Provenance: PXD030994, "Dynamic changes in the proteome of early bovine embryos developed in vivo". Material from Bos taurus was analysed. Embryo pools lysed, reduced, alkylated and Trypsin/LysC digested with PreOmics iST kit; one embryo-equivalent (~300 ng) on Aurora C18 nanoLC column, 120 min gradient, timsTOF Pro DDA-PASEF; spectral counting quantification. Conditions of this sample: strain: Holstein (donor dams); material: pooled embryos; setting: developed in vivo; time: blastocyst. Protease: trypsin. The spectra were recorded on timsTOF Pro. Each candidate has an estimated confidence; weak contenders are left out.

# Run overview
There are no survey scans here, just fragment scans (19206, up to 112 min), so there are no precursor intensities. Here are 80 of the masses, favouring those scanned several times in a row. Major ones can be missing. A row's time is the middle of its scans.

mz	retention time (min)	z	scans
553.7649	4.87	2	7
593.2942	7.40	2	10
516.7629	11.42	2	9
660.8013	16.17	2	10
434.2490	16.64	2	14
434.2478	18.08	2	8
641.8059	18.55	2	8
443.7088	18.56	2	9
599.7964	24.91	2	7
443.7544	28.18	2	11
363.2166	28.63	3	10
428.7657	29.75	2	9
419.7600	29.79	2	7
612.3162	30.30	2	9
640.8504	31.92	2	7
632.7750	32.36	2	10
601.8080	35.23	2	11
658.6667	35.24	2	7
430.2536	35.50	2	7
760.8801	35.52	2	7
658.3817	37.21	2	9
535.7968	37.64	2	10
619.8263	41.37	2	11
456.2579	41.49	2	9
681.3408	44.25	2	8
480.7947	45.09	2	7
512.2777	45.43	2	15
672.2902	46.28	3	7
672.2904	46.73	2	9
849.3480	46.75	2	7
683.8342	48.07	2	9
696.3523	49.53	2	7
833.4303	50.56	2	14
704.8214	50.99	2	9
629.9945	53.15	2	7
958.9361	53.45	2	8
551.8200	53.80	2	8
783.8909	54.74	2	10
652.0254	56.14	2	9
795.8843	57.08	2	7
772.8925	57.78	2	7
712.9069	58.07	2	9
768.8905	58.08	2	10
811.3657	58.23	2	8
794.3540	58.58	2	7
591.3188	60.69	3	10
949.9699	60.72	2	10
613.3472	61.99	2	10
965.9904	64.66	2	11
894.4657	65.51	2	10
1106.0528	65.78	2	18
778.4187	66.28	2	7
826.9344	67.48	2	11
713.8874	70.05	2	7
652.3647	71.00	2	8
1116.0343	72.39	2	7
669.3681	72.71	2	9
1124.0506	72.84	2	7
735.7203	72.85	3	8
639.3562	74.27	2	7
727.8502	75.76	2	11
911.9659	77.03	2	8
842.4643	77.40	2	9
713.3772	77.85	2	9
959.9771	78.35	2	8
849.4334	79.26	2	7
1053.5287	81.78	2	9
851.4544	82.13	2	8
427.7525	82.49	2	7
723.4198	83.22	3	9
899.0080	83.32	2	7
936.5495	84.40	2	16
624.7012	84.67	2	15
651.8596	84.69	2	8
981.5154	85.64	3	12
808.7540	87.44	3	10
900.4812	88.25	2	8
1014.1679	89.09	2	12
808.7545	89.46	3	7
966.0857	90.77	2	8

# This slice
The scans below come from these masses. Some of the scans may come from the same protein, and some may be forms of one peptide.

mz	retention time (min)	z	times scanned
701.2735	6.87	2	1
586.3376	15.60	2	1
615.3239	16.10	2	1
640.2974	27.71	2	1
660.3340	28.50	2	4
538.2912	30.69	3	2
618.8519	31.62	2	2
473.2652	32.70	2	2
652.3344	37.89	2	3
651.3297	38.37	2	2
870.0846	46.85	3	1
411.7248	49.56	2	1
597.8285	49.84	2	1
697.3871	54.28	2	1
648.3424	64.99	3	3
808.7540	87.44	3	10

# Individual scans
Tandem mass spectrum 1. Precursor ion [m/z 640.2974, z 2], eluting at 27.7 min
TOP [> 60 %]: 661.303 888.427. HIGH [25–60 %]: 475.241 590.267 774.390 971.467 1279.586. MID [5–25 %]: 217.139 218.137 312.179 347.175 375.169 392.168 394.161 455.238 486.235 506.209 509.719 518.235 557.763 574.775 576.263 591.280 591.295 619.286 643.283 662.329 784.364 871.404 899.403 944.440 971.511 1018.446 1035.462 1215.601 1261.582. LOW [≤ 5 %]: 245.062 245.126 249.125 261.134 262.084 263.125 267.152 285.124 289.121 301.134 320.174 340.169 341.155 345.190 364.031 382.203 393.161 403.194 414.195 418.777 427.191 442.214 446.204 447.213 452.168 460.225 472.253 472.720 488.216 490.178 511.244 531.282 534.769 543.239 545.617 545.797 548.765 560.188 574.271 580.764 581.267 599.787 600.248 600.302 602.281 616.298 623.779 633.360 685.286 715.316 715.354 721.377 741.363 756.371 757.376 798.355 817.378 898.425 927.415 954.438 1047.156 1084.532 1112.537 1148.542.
Top candidate: MIM(+15.99)NLADYHR [confident, 99%]
Peaks accounted for: 312.18 = y2+; 475.24 = y3+; 590.27 = y4+; 661.30 = y5+; 774.39 = y6+; 888.43 = y7+; 1035.46 = y8+; 518.24 = y8++; 1148.54 = y9+; 574.78 = y9++; 392.17 = b3+; 506.21 = b4+; 619.29 = b5+; 643.28 = y5-H2O+; 756.37 = y6-H2O+; 871.40 = y7-NH3+; 971.47 = y8-CH4SO+; 1018.45 = y8-NH3+; 486.24 = y8-CH4SO++; 509.72 = y8-NH3++; 442.21 = b4-CH4SO+; 741.36 = b7-CH4SO+; 217.14 = a2+; 591.30 = a5+; 1279.59 = parent+; 262.08 = M(+15.99)N internal; 375.17 = IM(+15.99)N internal; 414.20 = NLAD internal; 446.20 = M(+15.99)NLA internal

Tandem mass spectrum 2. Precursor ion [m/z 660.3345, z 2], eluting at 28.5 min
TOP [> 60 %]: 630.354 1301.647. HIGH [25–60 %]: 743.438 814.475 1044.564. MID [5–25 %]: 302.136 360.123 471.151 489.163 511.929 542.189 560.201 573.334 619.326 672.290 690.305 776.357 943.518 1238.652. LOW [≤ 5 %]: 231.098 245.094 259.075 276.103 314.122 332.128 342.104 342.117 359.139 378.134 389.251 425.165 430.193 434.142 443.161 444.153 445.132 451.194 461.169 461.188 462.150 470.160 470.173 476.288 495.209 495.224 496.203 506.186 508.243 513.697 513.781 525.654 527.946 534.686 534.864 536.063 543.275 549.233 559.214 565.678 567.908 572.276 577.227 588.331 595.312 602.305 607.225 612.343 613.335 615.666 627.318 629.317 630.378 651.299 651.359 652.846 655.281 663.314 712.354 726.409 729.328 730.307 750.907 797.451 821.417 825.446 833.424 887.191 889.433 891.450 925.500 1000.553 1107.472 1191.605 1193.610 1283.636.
Top candidate: QM(+15.99)TEALGPSTIR [confident, 99%]
Peaks accounted for: 389.25 = y3+; 573.33 = y5+; 630.35 = y6+; 743.44 = y7+; 814.48 = y8+; 943.52 = y9+; 1044.56 = y10+; 1191.61 = y11+; 276.10 = b2+; 506.19 = b4+; 577.23 = b5+; 690.31 = b6+; 612.34 = y6-H2O+; 613.34 = y6-NH3+; 726.41 = y7-NH3+; 797.45 = y8-NH3+; 925.50 = y9-H2O+; 513.78 = y10-H2O++; 259.08 = b2-NH3+; 359.14 = b3-H2O+; 360.12 = b3-NH3+; 489.16 = b4-NH3+; 559.21 = b5-H2O+; 560.20 = b5-NH3+; 729.33 = b7-H2O+; 730.31 = b7-NH3+; 549.23 = a5+; 231.10 = TE internal; 302.14 = TEA internal; 378.13 = M(+15.99)TE internal

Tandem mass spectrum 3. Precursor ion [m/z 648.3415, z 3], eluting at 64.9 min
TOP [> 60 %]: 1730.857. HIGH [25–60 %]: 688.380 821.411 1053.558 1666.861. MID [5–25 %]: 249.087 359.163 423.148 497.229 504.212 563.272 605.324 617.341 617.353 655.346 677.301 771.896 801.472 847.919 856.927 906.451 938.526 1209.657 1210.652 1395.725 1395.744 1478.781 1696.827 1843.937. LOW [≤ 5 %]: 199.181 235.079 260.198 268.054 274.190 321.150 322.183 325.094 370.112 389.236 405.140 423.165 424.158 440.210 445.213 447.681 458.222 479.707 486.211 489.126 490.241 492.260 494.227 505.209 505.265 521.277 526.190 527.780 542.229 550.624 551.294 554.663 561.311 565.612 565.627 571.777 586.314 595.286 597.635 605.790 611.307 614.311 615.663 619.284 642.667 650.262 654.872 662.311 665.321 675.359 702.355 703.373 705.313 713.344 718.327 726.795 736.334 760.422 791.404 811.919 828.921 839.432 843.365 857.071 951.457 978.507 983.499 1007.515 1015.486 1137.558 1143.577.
Top candidate: VISTM(+15.99)SVGVDHLALDEIK [confident, 99%]
Peaks accounted for: 260.20 = y2+; 389.24 = y3+; 617.35 = y5+; 688.38 = y6+; 801.47 = y7+; 938.53 = y8+; 1053.56 = y9+; 1209.66 = y11+; 605.32 = y11++; 654.87 = y12++; 1395.74 = y13+; 771.90 = y14++; 1730.86 = y16+; 1843.94 = y17+; 791.40 = b8+; 571.78 = b11++; 1478.78 = y14-CH4SO+; 1666.86 = y16-CH4SO+; 856.93 = y16-H2O++; 642.67 = parent-NH3+++; 1210.65 = y11+ isotope

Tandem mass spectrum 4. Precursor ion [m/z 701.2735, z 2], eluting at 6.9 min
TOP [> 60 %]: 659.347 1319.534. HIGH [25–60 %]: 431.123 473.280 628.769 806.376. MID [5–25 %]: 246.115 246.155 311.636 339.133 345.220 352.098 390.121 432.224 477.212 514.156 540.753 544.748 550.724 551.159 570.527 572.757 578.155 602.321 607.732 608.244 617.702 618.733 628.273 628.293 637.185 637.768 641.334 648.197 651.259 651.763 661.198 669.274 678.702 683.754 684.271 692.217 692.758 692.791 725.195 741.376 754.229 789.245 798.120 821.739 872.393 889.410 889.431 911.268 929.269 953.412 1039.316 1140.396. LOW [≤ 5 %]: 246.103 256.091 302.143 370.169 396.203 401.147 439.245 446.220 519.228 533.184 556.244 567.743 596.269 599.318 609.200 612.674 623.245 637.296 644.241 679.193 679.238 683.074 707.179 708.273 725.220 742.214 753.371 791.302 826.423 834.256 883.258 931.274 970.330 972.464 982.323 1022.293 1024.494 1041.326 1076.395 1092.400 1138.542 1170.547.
Top candidate: EGDM(+31.99)MM(+15.99)GEQVAR [tentative, 45%]; EGDMM(+31.99)M(+15.99)GEQVAR [tentative, 45%]
Peaks accounted for (best match): 246.16 = y2+; 345.22 = y3+; 473.28 = y4+; 602.32 = y5+; 659.35 = y6+; 806.38 = y7+; 550.72 = y9++; 608.24 = y10++; 929.27 = b8+; 641.33 = y6-H2O+; 578.16 = b5-H2O+; 725.20 = b6-H2O+; 911.27 = b8-H2O+; 1039.32 = b9-H2O+; 669.27 = parent-CH4SO++; 692.76 = parent-NH3++

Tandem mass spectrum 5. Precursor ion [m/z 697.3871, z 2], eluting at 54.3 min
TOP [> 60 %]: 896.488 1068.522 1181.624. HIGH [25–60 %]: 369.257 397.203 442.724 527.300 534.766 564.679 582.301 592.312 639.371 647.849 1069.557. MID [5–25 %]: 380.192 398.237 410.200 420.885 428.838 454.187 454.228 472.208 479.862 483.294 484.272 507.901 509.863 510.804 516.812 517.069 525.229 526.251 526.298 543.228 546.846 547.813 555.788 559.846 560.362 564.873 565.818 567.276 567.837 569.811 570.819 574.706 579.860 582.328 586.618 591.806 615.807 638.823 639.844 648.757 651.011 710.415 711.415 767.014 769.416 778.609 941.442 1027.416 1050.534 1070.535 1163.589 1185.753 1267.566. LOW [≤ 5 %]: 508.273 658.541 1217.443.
Top candidate: VLLGDDAALLEHK [confident, 99%]
Peaks accounted for: 526.30 = y4+; 639.37 = y5+; 710.42 = y6+; 896.49 = y8+; 1068.52 = y10+; 534.77 = y10++; 1181.62 = y11+; 647.85 = y12++; 1050.53 = y10-H2O+; 526.25 = y10-NH3++; 1163.59 = y11-H2O+; 582.30 = y11-H2O++; 380.19 = LEH internal

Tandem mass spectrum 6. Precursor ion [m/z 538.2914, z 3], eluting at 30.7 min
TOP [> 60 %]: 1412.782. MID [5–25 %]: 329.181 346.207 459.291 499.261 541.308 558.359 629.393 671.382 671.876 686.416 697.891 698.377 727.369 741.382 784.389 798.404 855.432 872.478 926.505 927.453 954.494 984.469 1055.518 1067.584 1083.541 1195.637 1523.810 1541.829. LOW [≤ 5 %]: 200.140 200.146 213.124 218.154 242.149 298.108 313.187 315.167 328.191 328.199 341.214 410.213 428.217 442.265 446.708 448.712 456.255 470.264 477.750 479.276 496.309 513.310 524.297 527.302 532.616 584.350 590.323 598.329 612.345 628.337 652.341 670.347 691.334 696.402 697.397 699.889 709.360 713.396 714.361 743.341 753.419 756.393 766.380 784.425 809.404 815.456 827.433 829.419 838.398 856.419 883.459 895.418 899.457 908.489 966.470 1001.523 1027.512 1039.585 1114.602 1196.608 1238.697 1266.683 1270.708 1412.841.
Top candidate: AEAARIEGEGAVLQAK [confident, 99%]
Peaks accounted for: 218.15 = y2+; 346.21 = y3+; 459.29 = y4+; 558.36 = y5+; 629.39 = y6+; 686.42 = y7+; 815.46 = y8+; 872.48 = y9+; 1001.52 = y10+; 1114.60 = y11+; 1270.71 = y12+; 671.38 = y13++; 1412.78 = y14+; 1541.83 = y15+; 499.26 = b5+; 612.35 = b6+; 741.38 = b7+; 798.40 = b8+; 927.45 = b9+; 984.47 = b10+; 1055.52 = b11+; 698.38 = b14++; 200.14 = y2-H2O+; 328.20 = y3-H2O+; 329.18 = y3-NH3+; 442.27 = y4-NH3+; 697.89 = y14-H2O++; 1523.81 = y15-H2O+; 966.47 = b10-H2O+; 584.35 = a6+; 713.40 = a7+; 899.46 = a9+; 1027.51 = a11+; 532.62 = parent-NH3+++; 242.15 = LQ internal; 313.19 = LQA internal; 456.26 = RIEG internal

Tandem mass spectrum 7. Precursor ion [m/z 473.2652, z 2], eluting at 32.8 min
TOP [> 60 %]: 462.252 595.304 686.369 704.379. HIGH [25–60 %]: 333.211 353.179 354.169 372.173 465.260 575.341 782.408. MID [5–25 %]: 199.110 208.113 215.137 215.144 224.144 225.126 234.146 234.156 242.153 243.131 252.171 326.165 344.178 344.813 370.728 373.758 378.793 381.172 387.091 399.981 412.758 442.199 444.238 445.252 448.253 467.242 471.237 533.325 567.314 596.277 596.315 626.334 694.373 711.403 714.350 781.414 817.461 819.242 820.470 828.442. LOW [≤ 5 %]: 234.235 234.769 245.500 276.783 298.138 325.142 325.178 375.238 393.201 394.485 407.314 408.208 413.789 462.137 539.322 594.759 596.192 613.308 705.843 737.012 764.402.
Top candidate: QLELEVSK [confident, 99%]
Peaks accounted for: 234.15 = y2+; 333.21 = y3+; 462.25 = y4+; 575.34 = y5+; 704.38 = y6+; 817.46 = y7+; 242.15 = b2+; 613.31 = b5+; 444.24 = y4-H2O+; 686.37 = y6-H2O+; 344.18 = y6-NH3++; 224.14 = b2-H2O+; 225.13 = b2-NH3+; 353.18 = b3-H2O+; 354.17 = b3-NH3+; 467.24 = b4-NH3+; 595.30 = b5-H2O+; 694.37 = b6-H2O+; 781.41 = b7-H2O+; 782.41 = b7-NH3+; 215.14 = LE-CO internal; 243.13 = LE internal; 372.17 = ELE internal

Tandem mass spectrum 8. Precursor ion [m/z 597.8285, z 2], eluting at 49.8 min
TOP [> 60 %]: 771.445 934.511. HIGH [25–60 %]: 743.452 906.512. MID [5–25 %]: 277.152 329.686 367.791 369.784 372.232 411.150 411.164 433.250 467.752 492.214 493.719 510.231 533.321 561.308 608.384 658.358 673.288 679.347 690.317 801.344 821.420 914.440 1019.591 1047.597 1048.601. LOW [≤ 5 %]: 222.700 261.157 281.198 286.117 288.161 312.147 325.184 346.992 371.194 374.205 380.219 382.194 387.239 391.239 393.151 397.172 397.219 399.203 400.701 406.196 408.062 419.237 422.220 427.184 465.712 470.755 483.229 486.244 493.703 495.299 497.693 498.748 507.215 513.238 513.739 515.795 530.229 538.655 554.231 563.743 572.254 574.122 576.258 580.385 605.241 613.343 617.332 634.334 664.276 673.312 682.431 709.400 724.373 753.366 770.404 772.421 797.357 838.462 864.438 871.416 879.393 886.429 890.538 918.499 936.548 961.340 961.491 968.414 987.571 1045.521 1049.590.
Top candidate: YLRQPIYLE [confident, 98%]
Peaks accounted for: 634.33 = y5+; 918.50 = y7+; 277.15 = b2+; 433.25 = b3+; 561.31 = b4+; 658.36 = b5+; 329.69 = b5++; 771.45 = b6+; 934.51 = b7+; 467.75 = b7++; 1047.60 = b8+; 406.20 = y3-H2O+; 515.80 = b8-NH3++; 743.45 = a6+; 906.51 = a7+; 1019.59 = a8+; 374.21 = PIY internal; 495.30 = LRQP internal; 1048.60 = b8+ isotope

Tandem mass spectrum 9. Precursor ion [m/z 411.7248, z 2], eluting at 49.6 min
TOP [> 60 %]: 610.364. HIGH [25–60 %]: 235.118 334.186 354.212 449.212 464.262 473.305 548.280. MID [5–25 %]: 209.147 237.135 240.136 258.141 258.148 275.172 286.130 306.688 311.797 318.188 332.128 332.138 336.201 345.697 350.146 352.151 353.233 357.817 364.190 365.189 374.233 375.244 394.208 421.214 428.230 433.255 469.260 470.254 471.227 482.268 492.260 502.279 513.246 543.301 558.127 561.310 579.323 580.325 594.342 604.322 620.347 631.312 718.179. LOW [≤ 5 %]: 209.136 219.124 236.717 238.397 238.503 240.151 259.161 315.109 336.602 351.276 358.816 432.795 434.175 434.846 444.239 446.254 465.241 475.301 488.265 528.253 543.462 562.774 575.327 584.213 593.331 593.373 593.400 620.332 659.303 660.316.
Top candidate: HDPVVQK [tentative, 55%]; anything else [tentative, 45%]
Peaks accounted for: 275.17 = y2+; 374.23 = y3+; 473.31 = y4+; 350.15 = b3+; 449.21 = b4+; 548.28 = b5+; 258.15 = y2-NH3+; 334.19 = y6-H2O++; 332.14 = b3-H2O+; 659.30 = b6-NH3+

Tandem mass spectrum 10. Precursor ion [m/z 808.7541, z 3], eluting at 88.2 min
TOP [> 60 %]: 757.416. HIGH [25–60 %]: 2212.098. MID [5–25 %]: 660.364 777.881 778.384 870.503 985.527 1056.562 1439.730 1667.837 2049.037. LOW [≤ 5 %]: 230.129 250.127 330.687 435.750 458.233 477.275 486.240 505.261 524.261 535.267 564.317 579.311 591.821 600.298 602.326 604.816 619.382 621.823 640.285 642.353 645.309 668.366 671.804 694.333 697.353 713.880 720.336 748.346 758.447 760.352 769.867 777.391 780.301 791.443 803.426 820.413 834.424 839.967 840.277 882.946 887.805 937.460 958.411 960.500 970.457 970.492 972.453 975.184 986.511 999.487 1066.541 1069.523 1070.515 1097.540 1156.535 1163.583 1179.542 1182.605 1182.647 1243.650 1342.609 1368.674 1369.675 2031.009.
Top candidate: VIYENEIHALWADLPPSTISR [confident, 99%]
Peaks accounted for: 660.36 = y6+; 330.69 = y6++; 757.42 = y7+; 870.50 = y8+; 435.75 = y8++; 985.53 = y9+; 1056.56 = y10+; 621.82 = y11++; 713.88 = y13++; 960.50 = y17++; 2049.04 = y18+; 2212.10 = y19+; 505.26 = b4+; 748.35 = b6+; 1069.52 = b9+; 535.27 = b9++; 1182.61 = b10+; 1368.67 = b11+; 1439.73 = b12+; 777.88 = b13++; 1667.84 = b14+; 834.42 = b14++; 882.95 = b15++; 230.13 = y4-NH3++; 642.35 = y6-H2O+; 2031.01 = y18-H2O+; 1097.54 = y19-H2O++; 778.38 = b13++ isotope

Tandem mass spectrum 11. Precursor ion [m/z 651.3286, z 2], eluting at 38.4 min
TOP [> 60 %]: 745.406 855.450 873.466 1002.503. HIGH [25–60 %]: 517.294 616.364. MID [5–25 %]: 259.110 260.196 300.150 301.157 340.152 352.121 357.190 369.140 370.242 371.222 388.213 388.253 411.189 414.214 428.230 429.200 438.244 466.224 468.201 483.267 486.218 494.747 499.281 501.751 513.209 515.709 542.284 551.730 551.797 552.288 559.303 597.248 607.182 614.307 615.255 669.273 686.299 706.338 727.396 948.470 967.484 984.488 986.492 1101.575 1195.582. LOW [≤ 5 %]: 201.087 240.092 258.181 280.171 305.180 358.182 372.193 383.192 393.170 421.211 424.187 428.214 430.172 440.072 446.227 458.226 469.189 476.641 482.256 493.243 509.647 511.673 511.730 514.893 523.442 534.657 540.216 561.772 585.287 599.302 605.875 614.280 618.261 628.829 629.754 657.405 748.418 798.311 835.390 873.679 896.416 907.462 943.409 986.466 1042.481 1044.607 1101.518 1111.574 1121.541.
Top candidate: AEVEQEVEQLK [confident, 99%]
Peaks accounted for: 260.20 = y2+; 388.25 = y3+; 517.29 = y4+; 616.36 = y5+; 745.41 = y6+; 873.47 = y7+; 1002.50 = y8+; 501.75 = y8++; 1101.58 = y9+; 201.09 = b2+; 300.15 = b3+; 429.20 = b4+; 686.30 = b6+; 1042.48 = b9+; 370.24 = y3-H2O+; 371.22 = y3-NH3+; 499.28 = y4-H2O+; 727.40 = y6-H2O+; 855.45 = y7-H2O+; 428.23 = y7-H2O++; 984.49 = y8-H2O+; 493.24 = y8-NH3++; 542.28 = y9-H2O++; 411.19 = b4-H2O+; 669.27 = b6-NH3+; 486.22 = EVEQ internal

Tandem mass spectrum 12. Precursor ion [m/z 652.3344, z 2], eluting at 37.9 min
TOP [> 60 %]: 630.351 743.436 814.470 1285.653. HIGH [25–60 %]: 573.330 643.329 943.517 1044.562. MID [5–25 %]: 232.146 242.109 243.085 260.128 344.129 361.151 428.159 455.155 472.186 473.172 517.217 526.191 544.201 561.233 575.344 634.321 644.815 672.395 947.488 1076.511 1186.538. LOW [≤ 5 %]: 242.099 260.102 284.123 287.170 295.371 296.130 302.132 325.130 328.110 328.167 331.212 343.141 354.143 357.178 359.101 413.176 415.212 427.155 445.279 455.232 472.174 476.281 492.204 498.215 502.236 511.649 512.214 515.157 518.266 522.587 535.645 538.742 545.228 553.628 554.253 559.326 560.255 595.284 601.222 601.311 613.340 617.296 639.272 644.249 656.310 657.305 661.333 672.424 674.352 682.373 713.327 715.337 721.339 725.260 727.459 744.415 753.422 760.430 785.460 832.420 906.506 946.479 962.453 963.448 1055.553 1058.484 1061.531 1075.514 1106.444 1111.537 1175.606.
Relative to scan 2, the neutral mass is about 16.00 Da lighter. The peaks in common include scan 2's y5+, y6+, y7+, y8+, y9+ and y10+. Moved by the same mass: that scan's b2+ to 260.10, b5+ to 561.23, y11+ to 1175.61.
Top candidate: QMTEALGPSTIR [confident, 99%]
Peaks accounted for: 476.28 = y4+; 573.33 = y5+; 630.35 = y6+; 743.44 = y7+; 814.47 = y8+; 943.52 = y9+; 1044.56 = y10+; 1175.61 = y11+; 260.10 = b2+; 361.15 = b3+; 561.23 = b5+; 242.10 = b2-H2O+; 343.14 = b3-H2O+; 344.13 = b3-NH3+; 472.19 = b4-H2O+; 473.17 = b4-NH3+; 544.20 = b5-NH3+; 656.31 = b6-H2O+; 713.33 = b7-H2O+; 1111.54 = b11-H2O+; 643.33 = parent-H2O++; 284.12 = TEA-H2O internal; 302.13 = TEA internal

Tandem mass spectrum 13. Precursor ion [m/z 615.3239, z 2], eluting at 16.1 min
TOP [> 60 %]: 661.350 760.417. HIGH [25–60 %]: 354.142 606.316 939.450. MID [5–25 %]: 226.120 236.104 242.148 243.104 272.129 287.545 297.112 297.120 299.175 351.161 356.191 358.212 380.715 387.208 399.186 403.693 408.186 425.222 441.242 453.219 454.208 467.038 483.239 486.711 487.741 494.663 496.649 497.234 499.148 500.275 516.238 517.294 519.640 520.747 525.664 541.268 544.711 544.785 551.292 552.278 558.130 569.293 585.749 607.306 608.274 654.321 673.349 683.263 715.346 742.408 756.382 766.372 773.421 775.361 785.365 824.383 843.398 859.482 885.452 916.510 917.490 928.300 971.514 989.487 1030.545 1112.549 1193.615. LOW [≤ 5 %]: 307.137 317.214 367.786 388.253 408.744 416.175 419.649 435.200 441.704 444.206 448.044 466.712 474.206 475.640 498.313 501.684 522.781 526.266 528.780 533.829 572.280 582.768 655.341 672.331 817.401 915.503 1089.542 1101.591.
Top candidate: QANGVVGSEAAVK [confident, 99%]
Peaks accounted for: 317.21 = y3+; 388.25 = y4+; 517.29 = y5+; 661.35 = y7+; 760.42 = y8+; 380.72 = y8++; 859.48 = y9+; 916.51 = y10+; 1030.55 = y11+; 1101.59 = y12+; 551.29 = y12++; 569.29 = b6+; 500.28 = y5-NH3+; 742.41 = y8-H2O+; 297.12 = b3-NH3+; 354.14 = b4-NH3+; 552.28 = b6-NH3+; 824.38 = b9-H2O+; 606.32 = parent-H2O++; 242.15 = AAV internal

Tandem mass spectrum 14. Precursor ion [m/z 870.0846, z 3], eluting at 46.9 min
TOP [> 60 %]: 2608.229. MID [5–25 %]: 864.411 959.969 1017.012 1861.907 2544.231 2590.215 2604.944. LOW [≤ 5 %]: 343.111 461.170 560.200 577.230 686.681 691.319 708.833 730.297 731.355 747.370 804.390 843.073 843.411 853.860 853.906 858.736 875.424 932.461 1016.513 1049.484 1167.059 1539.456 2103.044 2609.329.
Top candidate: QM(+15.99)TEALGPSTIRDM(+31.99)AVAGPEMQVK [doubtful, 20%]; QM(+15.99)TEALGPSTIRDMAVAGPEM(+31.99)QVK [doubtful, 15%]; anything else [leaning, 65%]
Peaks accounted for (best match): 1861.91 = y17+; 959.97 = y18++; 1016.51 = y19++; 2103.04 = y20+; 1167.06 = y22++; 577.23 = b5+; 708.83 = b13++; 875.42 = b16++; 560.20 = b5-NH3+; 730.30 = b7-NH3+; 864.41 = parent-NH3+++; 2608.23 = parent+; 1017.01 = y19++ isotope

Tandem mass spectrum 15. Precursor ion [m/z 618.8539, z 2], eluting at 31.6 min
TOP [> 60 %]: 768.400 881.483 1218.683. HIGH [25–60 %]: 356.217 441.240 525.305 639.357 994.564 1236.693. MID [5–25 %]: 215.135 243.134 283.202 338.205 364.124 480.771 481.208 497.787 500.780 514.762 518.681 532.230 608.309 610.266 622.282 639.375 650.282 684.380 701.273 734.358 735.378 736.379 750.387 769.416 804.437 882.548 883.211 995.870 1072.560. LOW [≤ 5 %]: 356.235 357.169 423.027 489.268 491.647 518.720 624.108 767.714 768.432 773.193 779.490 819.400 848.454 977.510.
Top candidate: ELLIENHQLK [fairly confident, 90%]
Peaks accounted for: 639.36 = y5+; 768.40 = y6+; 881.48 = y7+; 441.24 = y7++; 994.56 = y8+; 497.79 = y8++; 243.13 = b2+; 356.22 = b3+; 977.51 = b8+; 750.39 = y6-H2O+; 489.27 = y8-NH3++; 338.21 = b3-H2O+; 215.14 = a2+; 1236.69 = parent+

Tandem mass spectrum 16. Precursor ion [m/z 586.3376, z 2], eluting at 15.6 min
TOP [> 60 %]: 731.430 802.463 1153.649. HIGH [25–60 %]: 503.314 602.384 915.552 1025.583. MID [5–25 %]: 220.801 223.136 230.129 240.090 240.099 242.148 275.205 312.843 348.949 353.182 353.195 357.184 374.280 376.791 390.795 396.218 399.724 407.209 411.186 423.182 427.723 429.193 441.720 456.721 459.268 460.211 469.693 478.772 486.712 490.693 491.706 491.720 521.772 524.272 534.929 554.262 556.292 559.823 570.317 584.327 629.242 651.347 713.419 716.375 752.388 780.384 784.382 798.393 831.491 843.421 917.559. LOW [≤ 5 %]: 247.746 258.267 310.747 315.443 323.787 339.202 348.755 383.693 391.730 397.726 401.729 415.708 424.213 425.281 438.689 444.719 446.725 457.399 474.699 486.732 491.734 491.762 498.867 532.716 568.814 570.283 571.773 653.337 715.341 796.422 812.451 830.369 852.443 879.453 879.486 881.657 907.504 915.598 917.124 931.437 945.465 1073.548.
Top candidate: QQLAEVEVKK [confident, 99%]
Peaks accounted for: 275.21 = y2+; 374.28 = y3+; 503.31 = y4+; 602.38 = y5+; 731.43 = y6+; 802.46 = y7+; 401.73 = y7++; 915.55 = y8+; 570.28 = b5+; 798.39 = b7+; 1025.58 = b9+; 713.42 = y6-H2O+; 240.10 = b2-NH3+; 353.18 = b3-NH3+; 424.21 = b4-NH3+; 651.35 = b6-H2O+; 780.38 = b7-H2O+; 879.45 = b8-H2O+; 242.15 = QL internal; 429.19 = AEVE internal

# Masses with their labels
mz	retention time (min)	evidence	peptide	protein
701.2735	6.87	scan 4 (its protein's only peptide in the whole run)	EGDM(+31.99)MM(+15.99)GEQVAR (site uncertain)	PTGR1 (rests on one peptide)
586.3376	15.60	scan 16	QQLAEVEVKK	MVP
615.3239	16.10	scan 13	QANGVVGSEAAVK	SEC63
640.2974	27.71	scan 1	MIM(+15.99)NLADYHR	KHDC3L
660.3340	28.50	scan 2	QM(+15.99)TEALGPSTIR	MVP
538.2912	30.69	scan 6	AEAARIEGEGAVLQAK	MVP
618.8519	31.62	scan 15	ELLIENHQLK	OPTN
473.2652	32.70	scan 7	QLELEVSK	MVP
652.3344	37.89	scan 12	QMTEALGPSTIR	MVP
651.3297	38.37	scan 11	AEVEQEVEQLK	OPTN
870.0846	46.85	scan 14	QM(+15.99)TEALGPSTIRDM(+31.99)AVAGPEMQVK (only a guess)	MVP, if the peptide is right
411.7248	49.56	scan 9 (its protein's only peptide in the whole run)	HDPVVQK (uncertain)	SLC5A11, if the peptide is right (rests on one peptide)
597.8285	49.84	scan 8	YLRQPIYLE	ZP2
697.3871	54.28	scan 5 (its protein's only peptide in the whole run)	VLLGDDAALLEHK	NUP85 (rests on one peptide)
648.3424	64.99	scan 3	VISTM(+15.99)SVGVDHLALDEIK	GRHPR
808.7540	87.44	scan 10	VIYENEIHALWADLPPSTISR	ZP2

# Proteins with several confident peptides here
- Scans 2, 6, 7, 12 and 16: 4 peptides of Major vault protein (MVP, Q3SYU9). These scans cover residues 730-745, 776-783, 785-794 and 797-808 of its 890 residues. Scan 14 may belong here too.
- Scans 8 and 10: 2 peptides of Zona pellucida sperm-binding protein 2 (ZP2, Q9BH10). These scans cover residues 430-450 and 514-522 of its 713 residues.
- Scans 11 and 15: 2 peptides of Optineurin (OPTN, Q3ZC32). These scans cover residues 46-55 and 134-144 of its 573 residues.